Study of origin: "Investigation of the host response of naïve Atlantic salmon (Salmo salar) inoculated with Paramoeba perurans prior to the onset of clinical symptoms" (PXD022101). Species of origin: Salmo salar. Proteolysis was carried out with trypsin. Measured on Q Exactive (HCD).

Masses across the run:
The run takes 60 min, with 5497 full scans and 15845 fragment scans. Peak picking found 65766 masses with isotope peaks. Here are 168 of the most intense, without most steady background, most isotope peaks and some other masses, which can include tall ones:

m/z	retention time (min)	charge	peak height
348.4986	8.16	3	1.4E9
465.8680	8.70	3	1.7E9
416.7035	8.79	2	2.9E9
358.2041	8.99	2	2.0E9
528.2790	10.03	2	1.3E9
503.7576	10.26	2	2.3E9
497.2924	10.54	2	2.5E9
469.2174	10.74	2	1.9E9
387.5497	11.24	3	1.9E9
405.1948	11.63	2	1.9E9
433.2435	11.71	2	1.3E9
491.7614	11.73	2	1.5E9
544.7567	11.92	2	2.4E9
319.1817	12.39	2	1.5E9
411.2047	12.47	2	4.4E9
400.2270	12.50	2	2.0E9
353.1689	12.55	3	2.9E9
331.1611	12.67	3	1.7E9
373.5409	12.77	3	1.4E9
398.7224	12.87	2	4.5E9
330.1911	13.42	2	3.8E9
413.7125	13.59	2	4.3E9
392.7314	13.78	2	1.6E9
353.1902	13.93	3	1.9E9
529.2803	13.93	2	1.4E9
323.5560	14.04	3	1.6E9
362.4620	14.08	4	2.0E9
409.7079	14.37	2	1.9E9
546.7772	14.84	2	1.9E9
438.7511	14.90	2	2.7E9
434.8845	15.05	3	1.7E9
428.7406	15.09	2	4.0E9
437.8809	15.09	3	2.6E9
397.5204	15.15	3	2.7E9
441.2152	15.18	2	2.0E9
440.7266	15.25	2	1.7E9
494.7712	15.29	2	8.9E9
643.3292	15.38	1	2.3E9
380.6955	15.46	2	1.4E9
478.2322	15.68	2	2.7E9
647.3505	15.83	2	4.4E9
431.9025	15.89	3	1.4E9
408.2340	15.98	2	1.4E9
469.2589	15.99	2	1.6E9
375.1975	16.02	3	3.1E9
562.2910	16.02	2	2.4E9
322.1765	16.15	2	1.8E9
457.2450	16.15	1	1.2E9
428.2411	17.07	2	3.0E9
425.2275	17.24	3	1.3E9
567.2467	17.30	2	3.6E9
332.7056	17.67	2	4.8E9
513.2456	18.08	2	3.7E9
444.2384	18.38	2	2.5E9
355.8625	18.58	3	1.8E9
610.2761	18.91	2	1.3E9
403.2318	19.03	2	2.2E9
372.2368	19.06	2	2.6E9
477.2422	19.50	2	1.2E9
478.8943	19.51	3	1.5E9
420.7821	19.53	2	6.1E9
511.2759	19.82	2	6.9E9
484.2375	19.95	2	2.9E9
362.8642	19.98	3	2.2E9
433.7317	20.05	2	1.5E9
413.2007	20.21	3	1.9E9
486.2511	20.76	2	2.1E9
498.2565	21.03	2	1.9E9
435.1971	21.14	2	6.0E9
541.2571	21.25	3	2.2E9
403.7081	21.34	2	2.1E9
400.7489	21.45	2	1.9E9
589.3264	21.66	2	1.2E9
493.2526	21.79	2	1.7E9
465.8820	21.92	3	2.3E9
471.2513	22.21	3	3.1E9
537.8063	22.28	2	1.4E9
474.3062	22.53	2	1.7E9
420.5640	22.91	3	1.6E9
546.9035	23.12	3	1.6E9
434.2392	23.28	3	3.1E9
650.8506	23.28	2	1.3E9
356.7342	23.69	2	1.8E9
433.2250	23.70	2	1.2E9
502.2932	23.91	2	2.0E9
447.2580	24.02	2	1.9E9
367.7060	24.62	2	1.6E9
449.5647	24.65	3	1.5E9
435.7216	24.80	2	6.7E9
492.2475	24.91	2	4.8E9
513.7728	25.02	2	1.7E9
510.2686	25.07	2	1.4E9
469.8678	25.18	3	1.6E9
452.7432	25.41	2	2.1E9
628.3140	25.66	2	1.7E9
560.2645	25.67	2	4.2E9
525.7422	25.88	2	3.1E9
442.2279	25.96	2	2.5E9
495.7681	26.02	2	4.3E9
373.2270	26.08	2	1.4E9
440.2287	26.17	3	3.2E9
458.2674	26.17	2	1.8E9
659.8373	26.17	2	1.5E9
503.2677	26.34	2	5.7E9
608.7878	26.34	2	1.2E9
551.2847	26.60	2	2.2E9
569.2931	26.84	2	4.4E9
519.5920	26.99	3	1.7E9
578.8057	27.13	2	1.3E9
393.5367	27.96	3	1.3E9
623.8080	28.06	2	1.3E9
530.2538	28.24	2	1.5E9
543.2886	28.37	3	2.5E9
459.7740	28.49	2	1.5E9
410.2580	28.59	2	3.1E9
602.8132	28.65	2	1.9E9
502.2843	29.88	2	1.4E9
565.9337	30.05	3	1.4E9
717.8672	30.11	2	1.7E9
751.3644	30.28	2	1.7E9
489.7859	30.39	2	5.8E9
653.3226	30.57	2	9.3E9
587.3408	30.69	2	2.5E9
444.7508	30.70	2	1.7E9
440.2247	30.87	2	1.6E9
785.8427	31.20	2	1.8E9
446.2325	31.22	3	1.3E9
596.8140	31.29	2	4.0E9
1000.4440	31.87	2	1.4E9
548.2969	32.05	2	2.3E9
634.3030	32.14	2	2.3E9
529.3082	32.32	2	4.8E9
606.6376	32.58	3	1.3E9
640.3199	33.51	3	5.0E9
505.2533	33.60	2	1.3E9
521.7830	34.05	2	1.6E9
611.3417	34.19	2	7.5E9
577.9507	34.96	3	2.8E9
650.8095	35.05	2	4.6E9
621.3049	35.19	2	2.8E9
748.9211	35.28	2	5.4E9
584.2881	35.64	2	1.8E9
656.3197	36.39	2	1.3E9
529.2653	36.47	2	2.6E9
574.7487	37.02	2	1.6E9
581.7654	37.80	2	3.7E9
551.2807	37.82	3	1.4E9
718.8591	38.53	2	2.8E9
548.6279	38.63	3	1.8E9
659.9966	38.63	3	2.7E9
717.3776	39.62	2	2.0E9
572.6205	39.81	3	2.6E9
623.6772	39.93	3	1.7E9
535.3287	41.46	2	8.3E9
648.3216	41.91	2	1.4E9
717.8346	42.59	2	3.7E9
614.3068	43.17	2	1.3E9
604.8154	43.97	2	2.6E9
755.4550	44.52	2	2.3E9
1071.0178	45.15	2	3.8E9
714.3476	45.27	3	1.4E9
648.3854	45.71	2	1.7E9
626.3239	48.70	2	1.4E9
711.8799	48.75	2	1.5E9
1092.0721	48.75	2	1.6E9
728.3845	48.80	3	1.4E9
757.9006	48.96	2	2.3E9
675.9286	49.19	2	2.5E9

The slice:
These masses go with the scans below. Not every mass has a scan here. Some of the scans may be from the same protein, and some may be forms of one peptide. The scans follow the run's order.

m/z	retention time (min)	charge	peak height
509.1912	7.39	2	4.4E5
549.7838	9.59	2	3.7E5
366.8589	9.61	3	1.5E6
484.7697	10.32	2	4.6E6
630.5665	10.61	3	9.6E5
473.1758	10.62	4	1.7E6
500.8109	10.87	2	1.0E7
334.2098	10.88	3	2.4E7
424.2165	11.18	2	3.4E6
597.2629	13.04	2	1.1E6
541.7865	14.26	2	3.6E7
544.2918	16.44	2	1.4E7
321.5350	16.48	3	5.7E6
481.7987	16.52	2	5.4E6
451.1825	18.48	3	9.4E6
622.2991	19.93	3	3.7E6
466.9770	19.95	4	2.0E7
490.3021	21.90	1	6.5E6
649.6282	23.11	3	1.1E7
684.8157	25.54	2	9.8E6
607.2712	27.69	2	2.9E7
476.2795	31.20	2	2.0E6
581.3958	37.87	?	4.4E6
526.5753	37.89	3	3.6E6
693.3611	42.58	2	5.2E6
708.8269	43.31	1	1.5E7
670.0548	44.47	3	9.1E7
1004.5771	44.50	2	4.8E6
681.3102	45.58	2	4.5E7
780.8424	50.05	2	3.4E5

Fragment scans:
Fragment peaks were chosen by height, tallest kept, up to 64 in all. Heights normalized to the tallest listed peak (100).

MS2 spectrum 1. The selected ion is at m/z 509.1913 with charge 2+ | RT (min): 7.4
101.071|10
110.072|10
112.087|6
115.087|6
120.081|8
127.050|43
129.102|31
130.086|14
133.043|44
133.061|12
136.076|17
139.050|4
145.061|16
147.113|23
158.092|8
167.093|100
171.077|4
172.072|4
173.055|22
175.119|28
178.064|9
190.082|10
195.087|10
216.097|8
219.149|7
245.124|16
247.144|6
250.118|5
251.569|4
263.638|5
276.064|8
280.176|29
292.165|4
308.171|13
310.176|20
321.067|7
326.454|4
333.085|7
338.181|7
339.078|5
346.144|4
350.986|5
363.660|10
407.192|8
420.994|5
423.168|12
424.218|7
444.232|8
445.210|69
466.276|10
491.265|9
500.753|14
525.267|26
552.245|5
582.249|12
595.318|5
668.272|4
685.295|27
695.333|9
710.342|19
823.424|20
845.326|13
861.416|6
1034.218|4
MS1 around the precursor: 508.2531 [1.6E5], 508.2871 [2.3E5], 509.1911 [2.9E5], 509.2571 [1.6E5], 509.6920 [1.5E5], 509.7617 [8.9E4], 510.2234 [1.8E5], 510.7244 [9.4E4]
Interpreted peaks: y1 +K 147.113; y2 +Y 310.176; y3 +N 424.218; y4 +T 525.267; y5 +C[+57.0215] 685.295; y6 +C[+57.0215] 845.326; y6^2 423.168; b2 +GD 173.055; b3 +C[+57.0215] 333.085; y1-H2O 129.102; y1-NH3 130.086; y2-H2O 292.165; y3-NH3 407.192; y5-NH3 668.272; a2 145.061; imm(C(cam)) 133.043; imm(Y) 136.076
Top candidate: GDC[+57.0215]C[+57.0215]TNYK
Certainty: almost certain, 99%
Source protein: Ectonucleotide pyrophosphatase/phosphodiesterase family member 2 isoform X1 (LOC100380685, A0A1S3M2P8)

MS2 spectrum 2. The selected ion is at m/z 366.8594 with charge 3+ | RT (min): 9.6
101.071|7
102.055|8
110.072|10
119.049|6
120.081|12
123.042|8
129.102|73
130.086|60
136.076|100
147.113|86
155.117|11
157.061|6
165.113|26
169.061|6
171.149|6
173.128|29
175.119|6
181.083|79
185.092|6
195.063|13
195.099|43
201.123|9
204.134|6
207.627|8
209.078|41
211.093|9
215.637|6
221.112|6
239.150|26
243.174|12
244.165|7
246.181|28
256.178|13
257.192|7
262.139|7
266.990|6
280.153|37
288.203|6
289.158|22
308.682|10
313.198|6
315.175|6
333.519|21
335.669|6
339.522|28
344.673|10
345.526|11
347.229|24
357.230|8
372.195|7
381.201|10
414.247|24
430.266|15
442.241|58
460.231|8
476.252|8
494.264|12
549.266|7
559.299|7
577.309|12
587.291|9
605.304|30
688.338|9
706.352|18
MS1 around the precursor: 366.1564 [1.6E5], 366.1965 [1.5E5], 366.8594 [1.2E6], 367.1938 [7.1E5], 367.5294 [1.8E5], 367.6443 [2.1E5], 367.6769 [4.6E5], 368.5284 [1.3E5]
Interpreted peaks: y1 +K 147.113; y2 +V 246.181; y3 +T 347.229; y4 +M[+15.9949] 494.264; b2 +VR 256.178; b3 +G 313.198; b4 +E 442.241; b5 +Y 605.304; y1-H2O 129.102; y1-NH3 130.086; y3-H2O^2 165.113; y4-CH4SO 430.266; y4-H2O 476.252; b2-NH3 239.150; b2-NH3^2 120.081; b5-H2O 587.291; b6-CH4SO 688.338; a4 414.247; a5 577.309; p-CH4SO^3 345.526; internal TV-CO 173.128; internal TV 201.123; imm(E) 102.055; imm(Y) 136.076
Top candidate: VRGEYM[+15.9949]TVK
Certainty: almost certain, 99%
Source protein: Carboxylic ester hydrolase (ces3, A0A1S3KM69)

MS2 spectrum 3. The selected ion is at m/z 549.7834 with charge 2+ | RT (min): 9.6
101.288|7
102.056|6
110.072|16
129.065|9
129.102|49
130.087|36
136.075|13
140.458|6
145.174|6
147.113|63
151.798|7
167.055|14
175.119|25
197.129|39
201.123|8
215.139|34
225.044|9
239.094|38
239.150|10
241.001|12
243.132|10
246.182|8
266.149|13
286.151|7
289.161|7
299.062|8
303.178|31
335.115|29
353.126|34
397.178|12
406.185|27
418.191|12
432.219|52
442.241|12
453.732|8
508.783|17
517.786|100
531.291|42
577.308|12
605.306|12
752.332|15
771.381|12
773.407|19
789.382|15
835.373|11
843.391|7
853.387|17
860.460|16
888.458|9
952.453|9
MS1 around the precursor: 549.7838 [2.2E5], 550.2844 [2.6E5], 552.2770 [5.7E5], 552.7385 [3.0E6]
Same neutral mass as scan 2, at another charge and at about the same time. Shared peaks include that scan's b4, b5, y1 and y2.
Interpreted peaks: y1 +K 147.113; y2 +V 246.182; y7 843.391; b4 442.241; b5 +Y 605.306; b6 +M[+15.9949] 752.332; b7 +T 853.387; b8 +V 952.453; y1-H2O 129.102; y1-NH3 130.087; b2-NH3 239.150; b7-H2O 835.373; b7-H2O^2 418.191; b8-CH4SO 888.458; a5 577.308; p-CH4SO^2 517.786; imm(E) 102.056; imm(Y) 136.075
Top candidate: VRGEYM[+15.9949]TVK
Certainty: almost certain, 99%
Source protein: Carboxylic ester hydrolase (ces3, A0A1S3KM69)

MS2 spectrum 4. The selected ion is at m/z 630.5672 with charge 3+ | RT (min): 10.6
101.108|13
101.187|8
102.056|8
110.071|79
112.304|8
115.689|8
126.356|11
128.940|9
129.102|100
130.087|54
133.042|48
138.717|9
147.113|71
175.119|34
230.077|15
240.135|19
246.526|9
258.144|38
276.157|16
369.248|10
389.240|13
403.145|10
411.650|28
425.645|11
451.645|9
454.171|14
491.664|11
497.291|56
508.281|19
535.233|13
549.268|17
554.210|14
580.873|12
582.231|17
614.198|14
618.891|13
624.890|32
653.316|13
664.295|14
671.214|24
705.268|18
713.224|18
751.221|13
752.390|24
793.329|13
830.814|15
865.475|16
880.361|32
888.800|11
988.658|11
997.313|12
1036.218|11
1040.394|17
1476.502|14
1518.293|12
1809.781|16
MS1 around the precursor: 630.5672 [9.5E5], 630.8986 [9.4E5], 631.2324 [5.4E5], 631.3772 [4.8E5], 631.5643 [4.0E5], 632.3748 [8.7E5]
Interpreted peaks: y1 +K 147.113; y2 +E 276.157; y3 +L 389.240; y4 +C[+57.0215] 549.268; y5 +D 664.295; y6 +E 793.329; y7 +S 880.361; y8 +C[+57.0215] 1040.394; y13^2 830.814; y13^3 554.210; b2 +ND 230.077; b6 713.224; b7^2 +H 425.645; b11^2 671.214; b12^2 +C[+57.0215] 751.221; y1-H2O 129.102; y1-NH3 130.087; y2-H2O 258.144; p-NH3^3 624.890; imm(K) 101.108; imm(E) 102.056; imm(H) 110.071; imm(C(cam)) 133.042
Top candidate: NDDHAC[+57.0215]HC[+57.0215]SEDC[+57.0215]LEK
Certainty: almost certain, 99%
Source protein: a variant or close relative of Ectonucleotide pyrophosphatase/phosphodiesterase family member 2 isoform X1 (LOC100380685, A0A1S3M2P8)

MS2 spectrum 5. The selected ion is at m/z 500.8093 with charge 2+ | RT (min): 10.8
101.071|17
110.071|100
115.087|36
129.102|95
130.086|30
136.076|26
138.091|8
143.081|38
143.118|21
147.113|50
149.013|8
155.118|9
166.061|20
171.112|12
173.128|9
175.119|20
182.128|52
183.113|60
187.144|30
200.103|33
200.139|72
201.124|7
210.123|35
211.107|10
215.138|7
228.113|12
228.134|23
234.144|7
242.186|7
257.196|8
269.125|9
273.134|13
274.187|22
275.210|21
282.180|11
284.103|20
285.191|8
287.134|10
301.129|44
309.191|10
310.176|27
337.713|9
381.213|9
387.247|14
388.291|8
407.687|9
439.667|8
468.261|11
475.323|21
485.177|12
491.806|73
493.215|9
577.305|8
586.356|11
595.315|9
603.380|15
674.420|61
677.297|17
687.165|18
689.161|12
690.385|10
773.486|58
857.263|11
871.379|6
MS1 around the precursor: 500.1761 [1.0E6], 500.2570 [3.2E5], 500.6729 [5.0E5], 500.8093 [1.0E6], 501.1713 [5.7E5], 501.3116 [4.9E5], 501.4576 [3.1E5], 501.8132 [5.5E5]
Interpreted peaks: y1 +K 147.113; y2 +K 275.210; y3 +L 388.291; y4 +S 475.323; y5 +Q 603.380; y6 +A 674.420; y6^2 337.713; y7 +V 773.486; y7^2 387.247; b2 +QV 228.134; y1-H2O 129.102; y1-NH3 130.086; y2-H2O 257.196; y5-NH3 586.356; b2-H2O 210.123; b2-NH3 211.107; b3-H2O 309.191; b3-NH3 310.176; b4-NH3 381.213; b6-H2O 595.315; a1 101.071; a2 200.139; p-H2O^2 491.806; internal AQS-H2O 269.125; internal AQS 287.134
Top candidate: QVVAQSLKK
Certainty: almost certain, 99%
Source protein: Carboxylic ester hydrolase (ces3, A0A1S3KM69)

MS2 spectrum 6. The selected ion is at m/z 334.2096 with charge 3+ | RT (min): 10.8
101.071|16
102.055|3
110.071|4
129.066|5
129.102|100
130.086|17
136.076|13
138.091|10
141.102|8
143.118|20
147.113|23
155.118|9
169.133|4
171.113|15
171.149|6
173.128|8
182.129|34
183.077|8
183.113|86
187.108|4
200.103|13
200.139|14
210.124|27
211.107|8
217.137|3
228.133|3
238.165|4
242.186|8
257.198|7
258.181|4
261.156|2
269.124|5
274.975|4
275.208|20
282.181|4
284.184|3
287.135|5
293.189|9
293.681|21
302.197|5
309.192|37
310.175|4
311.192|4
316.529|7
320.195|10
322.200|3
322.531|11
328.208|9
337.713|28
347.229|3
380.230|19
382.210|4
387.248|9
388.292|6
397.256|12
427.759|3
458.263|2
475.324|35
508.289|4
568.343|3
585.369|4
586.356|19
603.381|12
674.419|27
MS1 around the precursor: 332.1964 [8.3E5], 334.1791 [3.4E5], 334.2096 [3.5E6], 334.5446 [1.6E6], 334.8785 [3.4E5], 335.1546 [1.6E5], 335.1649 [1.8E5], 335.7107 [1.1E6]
Same neutral mass as scan 5, at another charge and at about the same time. Shared peaks include that scan's y1, y2, y3, y4, y5, y6, y6^2 and y7^2.
Interpreted peaks: y1 +K 147.113; y2 +K 275.208; y3 +L 388.292; y4 +S 475.324; y4^2 238.165; y5 +Q 603.381; y5^2 302.197; y6 +A 674.419; y6^2 337.713; y7^2 +V 387.248; b2 +QV 228.133; b8^2 427.759; y1-H2O 129.102; y1-NH3 130.086; y2-H2O 257.198; y2-NH3 258.181; y5-H2O 585.369; y5-NH3 586.356; y5-H2O^2 293.189; y5-NH3^2 293.681; b2-H2O 210.124; b2-NH3 211.107; b3-H2O 309.192; b3-NH3 310.175; b4-H2O 380.230; b5-H2O 508.289; a1 101.071; a2 200.139; p-H2O^3 328.208; internal VA-CO 143.118; internal VA 171.113; internal AQ 200.103; internal LK 242.186; internal AQS-H2O 269.124; internal AQS 287.135
Top candidate: QVVAQSLKK
Certainty: almost certain, 99%
Source protein: Carboxylic ester hydrolase (ces3, A0A1S3KM69)

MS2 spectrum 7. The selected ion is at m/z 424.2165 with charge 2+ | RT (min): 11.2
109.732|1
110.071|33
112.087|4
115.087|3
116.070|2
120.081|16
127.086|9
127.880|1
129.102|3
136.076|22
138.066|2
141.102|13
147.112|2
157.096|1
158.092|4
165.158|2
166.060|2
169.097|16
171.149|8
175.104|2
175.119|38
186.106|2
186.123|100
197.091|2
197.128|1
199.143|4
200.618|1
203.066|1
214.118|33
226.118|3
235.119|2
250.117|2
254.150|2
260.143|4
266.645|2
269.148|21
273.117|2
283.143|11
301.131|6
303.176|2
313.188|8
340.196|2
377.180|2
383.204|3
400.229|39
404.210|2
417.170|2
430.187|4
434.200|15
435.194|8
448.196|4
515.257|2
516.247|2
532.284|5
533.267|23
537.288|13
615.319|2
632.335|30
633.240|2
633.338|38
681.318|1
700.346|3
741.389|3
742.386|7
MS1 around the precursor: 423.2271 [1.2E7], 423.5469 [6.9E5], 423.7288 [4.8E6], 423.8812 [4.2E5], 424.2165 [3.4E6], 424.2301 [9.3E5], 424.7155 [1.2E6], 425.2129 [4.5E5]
Interpreted peaks: nothing assigned
Top candidate: none found
Some peaks fit a peptide that may have been co-isolated: NVVVGSDR [z=2] - y1 175.119; b2 214.118; b3 313.188; y3 377.180; y4 434.200; y5 533.267; y6 632.335

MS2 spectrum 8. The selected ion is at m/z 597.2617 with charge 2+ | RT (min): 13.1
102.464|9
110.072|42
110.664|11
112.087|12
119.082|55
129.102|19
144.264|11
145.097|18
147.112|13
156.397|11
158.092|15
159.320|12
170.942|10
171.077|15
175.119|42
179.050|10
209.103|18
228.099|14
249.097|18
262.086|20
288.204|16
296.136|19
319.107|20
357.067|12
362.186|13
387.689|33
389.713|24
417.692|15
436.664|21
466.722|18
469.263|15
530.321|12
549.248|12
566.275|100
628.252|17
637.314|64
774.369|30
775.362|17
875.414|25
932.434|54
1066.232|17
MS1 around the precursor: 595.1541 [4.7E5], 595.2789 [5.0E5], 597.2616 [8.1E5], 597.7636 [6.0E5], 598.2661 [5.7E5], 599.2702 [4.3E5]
Interpreted peaks: y1 +R 175.119; y4 +PYM 566.275; y5 +A 637.314; y6 +H 774.369; y6^2 387.689; y7 +T 875.414; y8 +G 932.434; y8^2 466.722; b2 +TC[+57.0215] 262.086; b3 +G 319.107; b6 +THA 628.252; y1-NH3 158.092; y4-NH3 549.248; internal HA 209.103; internal GTH 296.136; imm(H) 110.072; imm(R-NH3) 112.087
Top candidate: TC[+57.0215]GTHAPYMR
Certainty: almost certain, 99%
Source protein: Ectonucleotide pyrophosphatase/phosphodiesterase family member 2 isoform X1 (LOC100380685, A0A1S3M2P8)

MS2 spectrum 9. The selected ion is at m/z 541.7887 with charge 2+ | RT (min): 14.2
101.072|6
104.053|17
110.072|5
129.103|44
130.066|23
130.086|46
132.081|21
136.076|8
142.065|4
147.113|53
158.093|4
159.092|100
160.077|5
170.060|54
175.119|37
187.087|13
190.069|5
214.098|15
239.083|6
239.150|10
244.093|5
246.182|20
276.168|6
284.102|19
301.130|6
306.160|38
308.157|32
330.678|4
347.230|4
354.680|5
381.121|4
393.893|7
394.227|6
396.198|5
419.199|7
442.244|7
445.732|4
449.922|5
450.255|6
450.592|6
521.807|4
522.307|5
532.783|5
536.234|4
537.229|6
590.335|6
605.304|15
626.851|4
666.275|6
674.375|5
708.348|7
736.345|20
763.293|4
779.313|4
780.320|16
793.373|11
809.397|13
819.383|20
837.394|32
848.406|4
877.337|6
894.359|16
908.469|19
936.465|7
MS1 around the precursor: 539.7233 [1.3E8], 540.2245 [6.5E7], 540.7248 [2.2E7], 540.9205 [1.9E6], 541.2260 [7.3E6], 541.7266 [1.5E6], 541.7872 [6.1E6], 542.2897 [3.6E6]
Against scan 3, this peptide measures about 15.99 Da lighter. The peaks in common include scan 3's b4, b5, y1 and y2. Shifted by that mass: scan 3's b6 to 736.345, b7 to 837.394, b8 to 936.465.
Interpreted peaks: y1 +K 147.113; y2 +V 246.182; y3 +T 347.230; b4 442.244; b5 +Y 605.304; b6 +M 736.345; b7 +T 837.394; b7^2 419.199; b8 +V 936.465; y1-H2O 129.103; y1-NH3 130.086; b2-NH3 239.150; b7-H2O 819.383; a6 708.348; a7 809.397; a8 908.469; p-H2O^2 532.783; imm(M) 104.053; imm(Y) 136.076
Top candidate: VRGEYMTVK
Certainty: almost certain, 99%
Source protein: Carboxylic ester hydrolase (ces3, A0A1S3KM69)

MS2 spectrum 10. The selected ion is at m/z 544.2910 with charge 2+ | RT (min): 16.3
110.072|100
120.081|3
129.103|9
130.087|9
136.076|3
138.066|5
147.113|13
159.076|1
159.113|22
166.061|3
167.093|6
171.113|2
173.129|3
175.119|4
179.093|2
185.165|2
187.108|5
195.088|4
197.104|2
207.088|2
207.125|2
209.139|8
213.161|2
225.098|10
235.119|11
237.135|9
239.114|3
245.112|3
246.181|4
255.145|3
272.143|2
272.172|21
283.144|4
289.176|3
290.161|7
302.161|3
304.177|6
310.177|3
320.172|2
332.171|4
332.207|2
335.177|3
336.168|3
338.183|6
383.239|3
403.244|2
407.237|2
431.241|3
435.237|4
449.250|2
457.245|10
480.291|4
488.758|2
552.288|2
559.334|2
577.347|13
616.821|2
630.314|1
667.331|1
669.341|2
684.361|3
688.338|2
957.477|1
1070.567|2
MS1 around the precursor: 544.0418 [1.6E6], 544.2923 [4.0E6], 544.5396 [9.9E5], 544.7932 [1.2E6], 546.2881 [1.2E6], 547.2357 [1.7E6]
Interpreted peaks: nothing assigned
Top candidate: unassigned
Some peaks fit a peptide that may have been co-isolated: HSLPPHPTHVLGEGHPPHVK [z=4] - y1 147.113; b2 225.098; y2 246.181; b3 338.183; y3 383.239; b4 435.237; y4 480.291; y5 577.347

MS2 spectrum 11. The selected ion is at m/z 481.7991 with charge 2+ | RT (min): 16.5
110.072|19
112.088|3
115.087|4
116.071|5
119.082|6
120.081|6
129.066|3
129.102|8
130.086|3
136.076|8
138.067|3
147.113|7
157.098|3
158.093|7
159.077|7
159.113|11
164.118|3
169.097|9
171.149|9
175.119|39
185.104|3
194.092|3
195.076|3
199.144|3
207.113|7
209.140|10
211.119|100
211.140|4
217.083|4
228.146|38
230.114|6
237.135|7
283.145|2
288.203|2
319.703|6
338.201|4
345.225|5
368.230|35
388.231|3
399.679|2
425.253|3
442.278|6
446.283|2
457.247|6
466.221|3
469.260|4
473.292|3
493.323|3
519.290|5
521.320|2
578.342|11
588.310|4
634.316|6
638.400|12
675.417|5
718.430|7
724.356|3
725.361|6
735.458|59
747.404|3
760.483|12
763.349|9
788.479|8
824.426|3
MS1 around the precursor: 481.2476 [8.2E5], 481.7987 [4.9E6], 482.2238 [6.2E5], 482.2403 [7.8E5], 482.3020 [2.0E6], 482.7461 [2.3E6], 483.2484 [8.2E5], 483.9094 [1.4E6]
Interpreted peaks: y1 +R 175.119; y2 +L 288.203; y4 +GP 442.278; y6 +PV 638.400; y6^2 319.703; y7 +P 735.458; y7^2 368.230; y8^2 +R 446.283; b2 +AR 228.146; b5 +PPV 521.320; b6 +G 578.342; b7^2 +P 338.201; b8 +L 788.479; y1-NH3 158.093; y4-NH3 425.253; y7-NH3 718.430; b2-NH3 211.119; a5 493.323; a8 760.483; internal VG-CO 129.102; internal VG 157.098; imm(R-NH3) 112.088
Top candidate: ARPPVGPLR
Certainty: almost certain, 99%
Source protein: Carboxylic ester hydrolase (ces3, A0A1S3KM69)

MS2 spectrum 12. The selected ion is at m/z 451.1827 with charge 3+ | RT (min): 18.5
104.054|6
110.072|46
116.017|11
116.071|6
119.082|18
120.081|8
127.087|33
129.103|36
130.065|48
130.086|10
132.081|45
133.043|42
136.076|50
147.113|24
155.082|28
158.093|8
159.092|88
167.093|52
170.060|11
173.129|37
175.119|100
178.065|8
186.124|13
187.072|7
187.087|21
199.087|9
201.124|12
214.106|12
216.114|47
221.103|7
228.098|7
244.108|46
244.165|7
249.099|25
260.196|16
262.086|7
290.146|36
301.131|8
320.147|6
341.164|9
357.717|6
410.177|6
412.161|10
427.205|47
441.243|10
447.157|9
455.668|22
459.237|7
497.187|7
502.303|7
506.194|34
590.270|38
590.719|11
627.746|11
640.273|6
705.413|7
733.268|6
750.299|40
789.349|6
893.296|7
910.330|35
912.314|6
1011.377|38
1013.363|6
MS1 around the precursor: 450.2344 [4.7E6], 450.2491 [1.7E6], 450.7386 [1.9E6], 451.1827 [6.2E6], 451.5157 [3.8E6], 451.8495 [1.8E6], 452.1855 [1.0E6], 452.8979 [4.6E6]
Interpreted peaks: y1 +R 175.119; y2 +D 290.146; y3 +H 427.205; y3^2 214.106; y4 +Y 590.270; y5 +C[+57.0215] 750.299; y6 +C[+57.0215] 910.330; y6^2 455.668; y7 +T 1011.377; y7^2 506.194; y9^2 +GW 627.746; b2 +PG 155.082; b3 +W 341.164; y1-NH3 158.093; y3-NH3 410.177; y5-NH3 733.268; y6-NH3 893.296; y6-NH3^2 447.157; y7-H2O^2 497.187; y8-NH3^2 590.719; a2 127.087; internal GW-CO 216.114; internal GW 244.108; internal TC[+57.0215] 262.086; internal YH 301.131; imm(H) 110.072; imm(C(cam)) 133.043; imm(Y) 136.076; imm(W) 159.092
Top candidate: PGWTC[+57.0215]C[+57.0215]YHDR
Certainty: almost certain, 99%
Source protein: Uncharacterized protein isoform X2 (LOC106605369, A0A1S3RVS8)

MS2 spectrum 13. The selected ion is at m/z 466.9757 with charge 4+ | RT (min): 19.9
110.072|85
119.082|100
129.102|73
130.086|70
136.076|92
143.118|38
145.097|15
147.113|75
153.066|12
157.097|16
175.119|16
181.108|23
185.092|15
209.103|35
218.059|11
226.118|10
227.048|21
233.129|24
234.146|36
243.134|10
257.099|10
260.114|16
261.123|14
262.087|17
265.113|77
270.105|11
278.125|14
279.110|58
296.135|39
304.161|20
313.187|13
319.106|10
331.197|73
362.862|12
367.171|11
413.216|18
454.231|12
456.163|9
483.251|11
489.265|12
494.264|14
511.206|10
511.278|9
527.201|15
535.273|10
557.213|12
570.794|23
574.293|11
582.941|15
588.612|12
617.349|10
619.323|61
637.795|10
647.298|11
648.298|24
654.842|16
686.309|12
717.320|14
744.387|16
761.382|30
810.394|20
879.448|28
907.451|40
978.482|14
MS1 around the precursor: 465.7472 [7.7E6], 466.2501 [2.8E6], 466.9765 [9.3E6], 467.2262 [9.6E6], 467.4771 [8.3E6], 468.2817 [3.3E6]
Interpreted peaks: y1 +K 147.113; y2 +S 234.146; y3 +P 331.197; y4 +Y 494.264; y8^2 489.265; y9^2 +Y 570.794; y10^2 +P 619.323; y10^3 413.216; y11^2 +A 654.842; y14^3 +GTH 535.273; y15^3 +C[+57.0215] 588.612; b2 +TC[+57.0215] 262.087; b3 +G 319.106; b5 +TH 557.213; b5^2 279.110; y1-H2O 129.102; y1-NH3 130.086; y3-H2O 313.187; y3-H2O^2 157.097; b5-H2O^2 270.105; internal HA-CO 181.108; internal PS 185.092; internal HA 209.103; internal C[+57.0215]G 218.059; internal PY-CO 233.129; internal PY 261.123; internal GTH-H2O 278.125; internal GTH 296.135; internal GTHA 367.171; internal C[+57.0215]GTH 456.163; internal PYMRPV 744.387; imm(H) 110.072; imm(Y) 136.076
Top candidate: TC[+57.0215]GTHAPYMRPVYPSK
Certainty: almost certain, 99%
Source protein: Ectonucleotide pyrophosphatase/phosphodiesterase family member 2 isoform X1 (LOC100380685, A0A1S3M2P8)

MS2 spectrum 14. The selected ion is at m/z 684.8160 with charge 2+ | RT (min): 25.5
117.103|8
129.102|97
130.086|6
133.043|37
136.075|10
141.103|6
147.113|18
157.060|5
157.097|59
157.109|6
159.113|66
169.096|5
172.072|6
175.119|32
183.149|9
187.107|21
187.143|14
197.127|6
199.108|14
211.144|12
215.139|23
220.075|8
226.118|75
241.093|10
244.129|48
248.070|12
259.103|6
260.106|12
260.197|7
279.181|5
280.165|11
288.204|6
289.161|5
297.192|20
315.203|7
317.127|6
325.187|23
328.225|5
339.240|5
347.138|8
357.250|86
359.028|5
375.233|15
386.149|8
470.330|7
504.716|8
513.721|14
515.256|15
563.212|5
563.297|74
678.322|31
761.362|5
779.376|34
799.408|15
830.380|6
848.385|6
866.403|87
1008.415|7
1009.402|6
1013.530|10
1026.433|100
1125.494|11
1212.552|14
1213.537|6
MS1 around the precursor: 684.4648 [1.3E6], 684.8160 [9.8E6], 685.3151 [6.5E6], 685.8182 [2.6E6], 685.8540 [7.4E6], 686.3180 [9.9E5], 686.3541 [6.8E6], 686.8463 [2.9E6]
Interpreted peaks: nothing assigned
Top candidate: unknown

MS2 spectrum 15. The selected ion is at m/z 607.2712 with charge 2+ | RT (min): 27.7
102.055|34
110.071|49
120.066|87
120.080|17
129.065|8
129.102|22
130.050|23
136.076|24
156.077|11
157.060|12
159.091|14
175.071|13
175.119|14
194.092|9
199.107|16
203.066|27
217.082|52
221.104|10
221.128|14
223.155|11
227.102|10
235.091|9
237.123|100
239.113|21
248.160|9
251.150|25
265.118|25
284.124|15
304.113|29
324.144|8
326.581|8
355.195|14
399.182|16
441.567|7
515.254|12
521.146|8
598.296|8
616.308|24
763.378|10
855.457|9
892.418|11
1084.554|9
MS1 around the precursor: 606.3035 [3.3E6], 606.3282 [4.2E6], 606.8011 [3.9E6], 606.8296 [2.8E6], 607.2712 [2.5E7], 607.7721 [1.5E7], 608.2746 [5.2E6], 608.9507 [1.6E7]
Interpreted peaks: y1 +T 120.066; y2 +D 235.091; b2 +TY 265.118; b4 +LH 515.254; b5 +T 616.308; b6 +F 763.378; b7 +E 892.418; y1-H2O 102.055; y2-H2O 217.082; y3-H2O 304.113; b5-H2O 598.296; a2 237.123; internal SD-CO 175.071; internal SD 203.066; internal HT-H2O 221.104; internal LH-CO 223.155; internal HT 239.113; internal LH 251.150; imm(H) 110.071; imm(F) 120.080; imm(Y) 136.076
Top candidate: TYLHTFESDT
Certainty: almost certain, 99%
Source protein: Ectonucleotide pyrophosphatase/phosphodiesterase family member 2 isoform X1 (LOC100380685, A0A1S3M2P8)

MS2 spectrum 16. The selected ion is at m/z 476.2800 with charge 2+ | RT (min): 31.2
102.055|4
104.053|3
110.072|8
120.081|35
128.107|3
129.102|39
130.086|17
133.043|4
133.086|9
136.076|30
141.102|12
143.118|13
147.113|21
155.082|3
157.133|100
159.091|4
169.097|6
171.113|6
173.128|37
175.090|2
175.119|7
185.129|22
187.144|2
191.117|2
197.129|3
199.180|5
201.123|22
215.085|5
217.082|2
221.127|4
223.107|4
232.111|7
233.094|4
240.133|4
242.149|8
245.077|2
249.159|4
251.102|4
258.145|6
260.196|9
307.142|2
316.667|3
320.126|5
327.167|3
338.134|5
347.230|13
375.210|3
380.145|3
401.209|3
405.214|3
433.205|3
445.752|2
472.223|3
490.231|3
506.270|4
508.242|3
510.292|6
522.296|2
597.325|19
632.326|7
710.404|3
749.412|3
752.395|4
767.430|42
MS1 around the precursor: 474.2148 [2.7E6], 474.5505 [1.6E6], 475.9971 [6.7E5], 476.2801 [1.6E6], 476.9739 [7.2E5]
Interpreted peaks: y1 +K 147.113; y2 +L 260.196; y3 +S 347.230; y4 +Y 510.292; y5 +S 597.325; y6 +I 710.404; y7 +G 767.430; b2 +AL 185.129; b3 +G 242.149; y1-H2O 129.102; y1-NH3 130.086; y7-H2O 749.412; y7-H2O^2 375.210; a2 157.133; internal LG-CO 143.118; internal LG 171.113; internal IS-CO 173.128; internal IS 201.123; internal SY-CO 223.107; internal SY-H2O 233.094; internal GIS-H2O 240.133; internal SY 251.102; internal GIS 258.145; internal SYS-H2O 320.126; internal SYS 338.134; imm(Y) 136.076
Top candidate: ALGISYSLK
Certainty: almost certain, 99%
Source protein: Angiopoietin-related protein 3 isoform X1 (angptl3, A0A1S3KJZ5)

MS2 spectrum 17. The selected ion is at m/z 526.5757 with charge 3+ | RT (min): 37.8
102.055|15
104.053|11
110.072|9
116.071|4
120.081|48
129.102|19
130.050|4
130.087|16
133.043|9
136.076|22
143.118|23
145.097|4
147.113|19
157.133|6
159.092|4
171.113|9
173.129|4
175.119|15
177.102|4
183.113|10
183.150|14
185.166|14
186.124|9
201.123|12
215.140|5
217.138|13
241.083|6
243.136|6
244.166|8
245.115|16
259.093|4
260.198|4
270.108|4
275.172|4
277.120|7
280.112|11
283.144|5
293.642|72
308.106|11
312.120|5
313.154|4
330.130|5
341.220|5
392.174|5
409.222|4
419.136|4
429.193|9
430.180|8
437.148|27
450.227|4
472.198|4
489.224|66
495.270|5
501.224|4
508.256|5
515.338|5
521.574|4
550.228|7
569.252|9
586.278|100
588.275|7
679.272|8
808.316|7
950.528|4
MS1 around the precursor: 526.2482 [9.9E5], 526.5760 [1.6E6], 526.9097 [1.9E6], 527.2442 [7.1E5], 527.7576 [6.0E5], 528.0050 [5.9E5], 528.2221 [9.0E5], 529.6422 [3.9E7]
Interpreted peaks: y1 +R 175.119; y3 +GC[+57.0215] 392.174; y4 +P 489.224; y4^2 245.115; y5 +P 586.278; y5^2 293.642; y8^2 +EAL 450.227; b2 +C[+57.0215]F 308.106; b3 +E 437.148; b4 +L 550.228; b5 +E 679.272; b6 +E 808.316; y4-NH3 472.198; y5-NH3 569.252; b3-H2O 419.136; a1 133.043; a2 280.112; internal EL-CO 215.140; internal EE-H2O 241.083; internal EL 243.136; internal EE 259.093; internal FE 277.120; internal EEA-H2O 312.120; internal EEA 330.130; imm(E) 102.055; imm(F) 120.081
Top candidate: C[+57.0215]FELEEALPPGC[+57.0215]R
Certainty: almost certain, 99%
Source protein: Ectonucleotide pyrophosphatase/phosphodiesterase family member 2 isoform X1 (LOC100380685, A0A1S3M2P8)

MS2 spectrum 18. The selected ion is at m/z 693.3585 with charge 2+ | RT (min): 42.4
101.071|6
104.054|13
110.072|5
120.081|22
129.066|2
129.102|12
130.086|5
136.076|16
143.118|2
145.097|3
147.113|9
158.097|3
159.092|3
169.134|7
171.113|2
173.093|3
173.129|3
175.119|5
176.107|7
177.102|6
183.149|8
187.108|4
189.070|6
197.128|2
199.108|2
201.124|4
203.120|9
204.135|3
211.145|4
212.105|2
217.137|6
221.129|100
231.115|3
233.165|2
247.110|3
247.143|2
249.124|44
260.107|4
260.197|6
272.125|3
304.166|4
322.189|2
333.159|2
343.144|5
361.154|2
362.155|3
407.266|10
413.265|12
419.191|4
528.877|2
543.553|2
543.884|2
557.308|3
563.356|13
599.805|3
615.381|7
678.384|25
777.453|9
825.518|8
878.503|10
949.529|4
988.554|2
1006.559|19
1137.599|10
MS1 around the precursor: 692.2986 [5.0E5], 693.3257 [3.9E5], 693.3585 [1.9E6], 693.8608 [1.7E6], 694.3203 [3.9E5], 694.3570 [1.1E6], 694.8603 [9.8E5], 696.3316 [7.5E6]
Interpreted peaks: y1 +K 147.113; y2 +L 260.197; y3 +F 407.266; y5 +GV 563.356; y6 +D 678.384; y7 +V 777.453; y8 +T 878.503; y9 +A 949.529; y10 +G 1006.559; y11 +M 1137.599; b2 +TF 249.124; y1-H2O 129.102; y1-NH3 130.086; y10-H2O 988.554; b2-H2O 231.115; b3-H2O 362.155; a2 221.129; internal GA-CO 101.071; internal GA 129.066; internal AT-CO 145.097; internal AT 173.093; internal TV-CO 173.129; internal MG 189.070; internal TV 201.124; internal VF 247.143; internal MGA 260.107; internal VDG 272.125; internal GVF 304.166; internal MGAT 361.154; internal DGVF 419.191; imm(M) 104.054; imm(F) 120.081
Top candidate: TFMGATVDGVFLK
Certainty: almost certain, 99%
Source protein: Carboxylic ester hydrolase (ces3, A0A1S3KM69)

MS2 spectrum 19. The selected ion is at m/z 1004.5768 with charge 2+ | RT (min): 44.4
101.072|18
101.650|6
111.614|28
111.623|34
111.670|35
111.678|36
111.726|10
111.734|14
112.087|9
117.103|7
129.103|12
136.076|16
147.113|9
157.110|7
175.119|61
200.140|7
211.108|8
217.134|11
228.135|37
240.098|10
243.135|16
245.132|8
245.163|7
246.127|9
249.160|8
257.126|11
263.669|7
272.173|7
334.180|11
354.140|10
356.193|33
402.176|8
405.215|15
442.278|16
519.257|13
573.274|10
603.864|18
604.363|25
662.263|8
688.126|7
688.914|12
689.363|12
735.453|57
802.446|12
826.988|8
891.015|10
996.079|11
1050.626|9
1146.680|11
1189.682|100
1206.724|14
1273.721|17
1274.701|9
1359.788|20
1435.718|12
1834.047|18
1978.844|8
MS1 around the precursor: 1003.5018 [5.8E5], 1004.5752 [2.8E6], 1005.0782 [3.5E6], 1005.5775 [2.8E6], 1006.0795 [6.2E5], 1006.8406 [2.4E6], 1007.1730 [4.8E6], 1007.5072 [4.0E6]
Relative to scan 11, the neutral mass is about 1045.56 Da heavier. The peaks in common include that scan's y1, y4 and y7. Moved by the same mass, divided by the ion's charge: scan 11's b2 to 1273.721 (b11 here), b8 to 1834.047 (b17 here), y7^2 to 891.015 (y16^2 here).
Interpreted peaks: y1 +R 175.119; y4 +GPL 442.278; y7 +PPV 735.453; y11 1206.724; y11^2 603.864; y13^2 +GI 688.914; y15^2 +YL 826.988; y16^2 +Q 891.015; b2 +VQ 228.135; b3 +Q 356.193; b4 +Y 519.257; b6 +LG 689.363; b7 +I 802.446; b11 1273.721; b17 1834.047; y1-H2O 157.110; y11-NH3 1189.682; y13-NH3 1359.788; b2-NH3 211.108; a2 200.140; internal QQ 257.126; internal YLG 334.180; internal QYL 405.215; imm(Q) 101.072; imm(R-NH3) 112.087; imm(Y) 136.076; y11^2 isotope 604.363
Top candidate: VQQYLGIPFARPPVGPLR
Certainty: almost certain, 99%
Source protein: Carboxylic ester hydrolase (ces3, A0A1S3KM69)

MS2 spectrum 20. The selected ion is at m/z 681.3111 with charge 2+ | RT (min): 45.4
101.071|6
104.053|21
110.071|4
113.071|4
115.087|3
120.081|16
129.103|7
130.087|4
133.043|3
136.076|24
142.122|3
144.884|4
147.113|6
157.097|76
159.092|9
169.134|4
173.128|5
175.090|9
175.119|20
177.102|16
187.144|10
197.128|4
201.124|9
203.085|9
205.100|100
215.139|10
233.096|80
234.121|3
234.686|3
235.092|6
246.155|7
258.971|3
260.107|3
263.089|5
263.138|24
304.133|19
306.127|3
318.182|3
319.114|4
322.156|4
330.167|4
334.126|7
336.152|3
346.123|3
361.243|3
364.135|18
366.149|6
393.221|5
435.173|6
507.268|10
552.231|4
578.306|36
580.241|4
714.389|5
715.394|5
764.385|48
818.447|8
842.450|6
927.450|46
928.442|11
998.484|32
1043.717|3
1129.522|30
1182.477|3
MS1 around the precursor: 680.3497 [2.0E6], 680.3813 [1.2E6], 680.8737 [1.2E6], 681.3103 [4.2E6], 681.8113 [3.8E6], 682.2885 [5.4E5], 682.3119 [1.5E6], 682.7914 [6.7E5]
Interpreted peaks: y1 +R 175.119; y2 +A 246.155; y3 +F 393.221; y4 +N 507.268; y5 +A 578.306; y6 +W 764.385; y7 +Y 927.450; y8 +A 998.484; y9 +M 1129.522; b2 +TM 233.096; b3 +M 364.135; b4 +A 435.173; b3-H2O 346.123; a2 205.100; internal MA-CO 175.090; internal MA 203.085; internal MM-CO 235.092; internal MM 263.089; internal MMA 334.126; internal MAY 366.149; internal MAYW 552.231; imm(M) 104.053; imm(F) 120.081; imm(Y) 136.076; imm(W) 159.092
Top candidate: TMMAYWANFAR
Certainty: almost certain, 99%
Source protein: Carboxylic ester hydrolase (ces3, A0A1S3KM69)

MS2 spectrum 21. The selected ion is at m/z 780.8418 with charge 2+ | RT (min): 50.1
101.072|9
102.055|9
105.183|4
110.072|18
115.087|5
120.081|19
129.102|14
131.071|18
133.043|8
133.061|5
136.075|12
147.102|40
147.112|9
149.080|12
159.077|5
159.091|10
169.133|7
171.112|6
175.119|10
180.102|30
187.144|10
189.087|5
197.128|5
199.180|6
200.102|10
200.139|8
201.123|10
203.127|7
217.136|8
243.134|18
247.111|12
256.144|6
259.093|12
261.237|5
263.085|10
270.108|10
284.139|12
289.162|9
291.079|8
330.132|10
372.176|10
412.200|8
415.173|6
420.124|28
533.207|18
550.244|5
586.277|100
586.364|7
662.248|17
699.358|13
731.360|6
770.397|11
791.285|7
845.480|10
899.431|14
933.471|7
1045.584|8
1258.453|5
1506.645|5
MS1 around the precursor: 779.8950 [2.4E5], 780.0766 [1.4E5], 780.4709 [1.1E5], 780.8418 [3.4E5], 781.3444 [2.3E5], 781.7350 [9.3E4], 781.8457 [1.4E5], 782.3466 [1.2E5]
Compared with scan 17, the neutral mass is about 17.04 Da lighter. Shared peaks include scan 17's y1 and y5. Shifted by that mass: scan 17's b5 to 662.248, b6 to 791.285.
Interpreted peaks: y1 +R 175.119; y5 586.277; y6 +L 699.358; y7 +A 770.397; y8 +E 899.431; b2 +C[+39.9949]F 291.079; b3 +E 420.124; b4 +L 533.207; b5 +E 662.248; b6 +E 791.285; a2 263.085; internal EEA 330.132; internal ELE 372.176; imm(E) 102.055; imm(F) 120.081; imm(C(cam)) 133.043
Top candidate: C[+39.9949]FELEEALPPGC[+57.0215]R
Certainty: more likely than not, 75%
Source protein: Ectonucleotide pyrophosphatase/phosphodiesterase family member 2 isoform X1 (LOC100380685, A0A1S3M2P8), if the peptide is right

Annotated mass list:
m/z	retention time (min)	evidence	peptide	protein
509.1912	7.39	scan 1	GDC[+57.0215]C[+57.0215]TNYK	Ectonucleotide pyrophosphatase/phosphodiesterase family member 2 isoform X1 (A0A1S3M2P8)
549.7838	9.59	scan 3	VRGEYM[+15.9949]TVK	ces3
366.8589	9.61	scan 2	VRGEYM[+15.9949]TVK	ces3
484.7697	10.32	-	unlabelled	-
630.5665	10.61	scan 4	NDDHAC[+57.0215]HC[+57.0215]SEDC[+57.0215]LEK	a variant or close relative of Ectonucleotide pyrophosphatase/phosphodiesterase family member 2 isoform X1 (A0A1S3M2P8)
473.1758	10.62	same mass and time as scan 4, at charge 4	NDDHAC[+57.0215]HC[+57.0215]SEDC[+57.0215]LEK	a variant or close relative of Ectonucleotide pyrophosphatase/phosphodiesterase family member 2 isoform X1 (A0A1S3M2P8)
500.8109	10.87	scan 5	QVVAQSLKK	ces3
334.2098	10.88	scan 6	QVVAQSLKK	ces3
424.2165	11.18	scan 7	unlabelled	-
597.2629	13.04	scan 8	TC[+57.0215]GTHAPYMR	Ectonucleotide pyrophosphatase/phosphodiesterase family member 2 isoform X1 (A0A1S3M2P8)
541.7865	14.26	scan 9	VRGEYMTVK	ces3
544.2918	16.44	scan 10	unlabelled	-
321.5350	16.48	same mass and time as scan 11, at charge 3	ARPPVGPLR	ces3
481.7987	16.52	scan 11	ARPPVGPLR	ces3
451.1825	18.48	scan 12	PGWTC[+57.0215]C[+57.0215]YHDR	Uncharacterized protein isoform X2 (A0A1S3RVS8)
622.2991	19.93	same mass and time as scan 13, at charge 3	TC[+57.0215]GTHAPYMRPVYPSK	Ectonucleotide pyrophosphatase/phosphodiesterase family member 2 isoform X1 (A0A1S3M2P8)
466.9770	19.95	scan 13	TC[+57.0215]GTHAPYMRPVYPSK	Ectonucleotide pyrophosphatase/phosphodiesterase family member 2 isoform X1 (A0A1S3M2P8)
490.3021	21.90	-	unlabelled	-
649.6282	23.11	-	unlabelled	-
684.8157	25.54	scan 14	unlabelled	-
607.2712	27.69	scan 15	TYLHTFESDT	Ectonucleotide pyrophosphatase/phosphodiesterase family member 2 isoform X1 (A0A1S3M2P8)
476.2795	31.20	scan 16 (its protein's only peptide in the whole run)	ALGISYSLK	angptl3 (rests on one peptide)
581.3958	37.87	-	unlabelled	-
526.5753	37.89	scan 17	C[+57.0215]FELEEALPPGC[+57.0215]R	Ectonucleotide pyrophosphatase/phosphodiesterase family member 2 isoform X1 (A0A1S3M2P8)
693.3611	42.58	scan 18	TFMGATVDGVFLK	ces3
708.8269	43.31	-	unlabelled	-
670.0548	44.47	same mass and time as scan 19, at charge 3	VQQYLGIPFARPPVGPLR	ces3
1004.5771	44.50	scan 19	VQQYLGIPFARPPVGPLR	ces3
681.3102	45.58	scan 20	TMMAYWANFAR	ces3
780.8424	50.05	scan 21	C[+39.9949]FELEEALPPGC[+57.0215]R (uncertain)	Ectonucleotide pyrophosphatase/phosphodiesterase family member 2 isoform X1 (A0A1S3M2P8), if the peptide is right

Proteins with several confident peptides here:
- Scans 1, 4, 8, 13, 15 and 17: 6 peptides of Ectonucleotide pyrophosphatase/phosphodiesterase family member 2 isoform X1 (LOC100380685, A0A1S3M2P8) or of its close relatives. Scan 21 may belong here too.
- Scans 2, 3, 5, 6, 9, 11, 18, 19 and 20: 6 peptides of Carboxylic ester hydrolase (ces3, A0A1S3KM69). These scans cover residues 50-58, 64-81, 317-329, 498-508 and 536-544 of its 569 residues.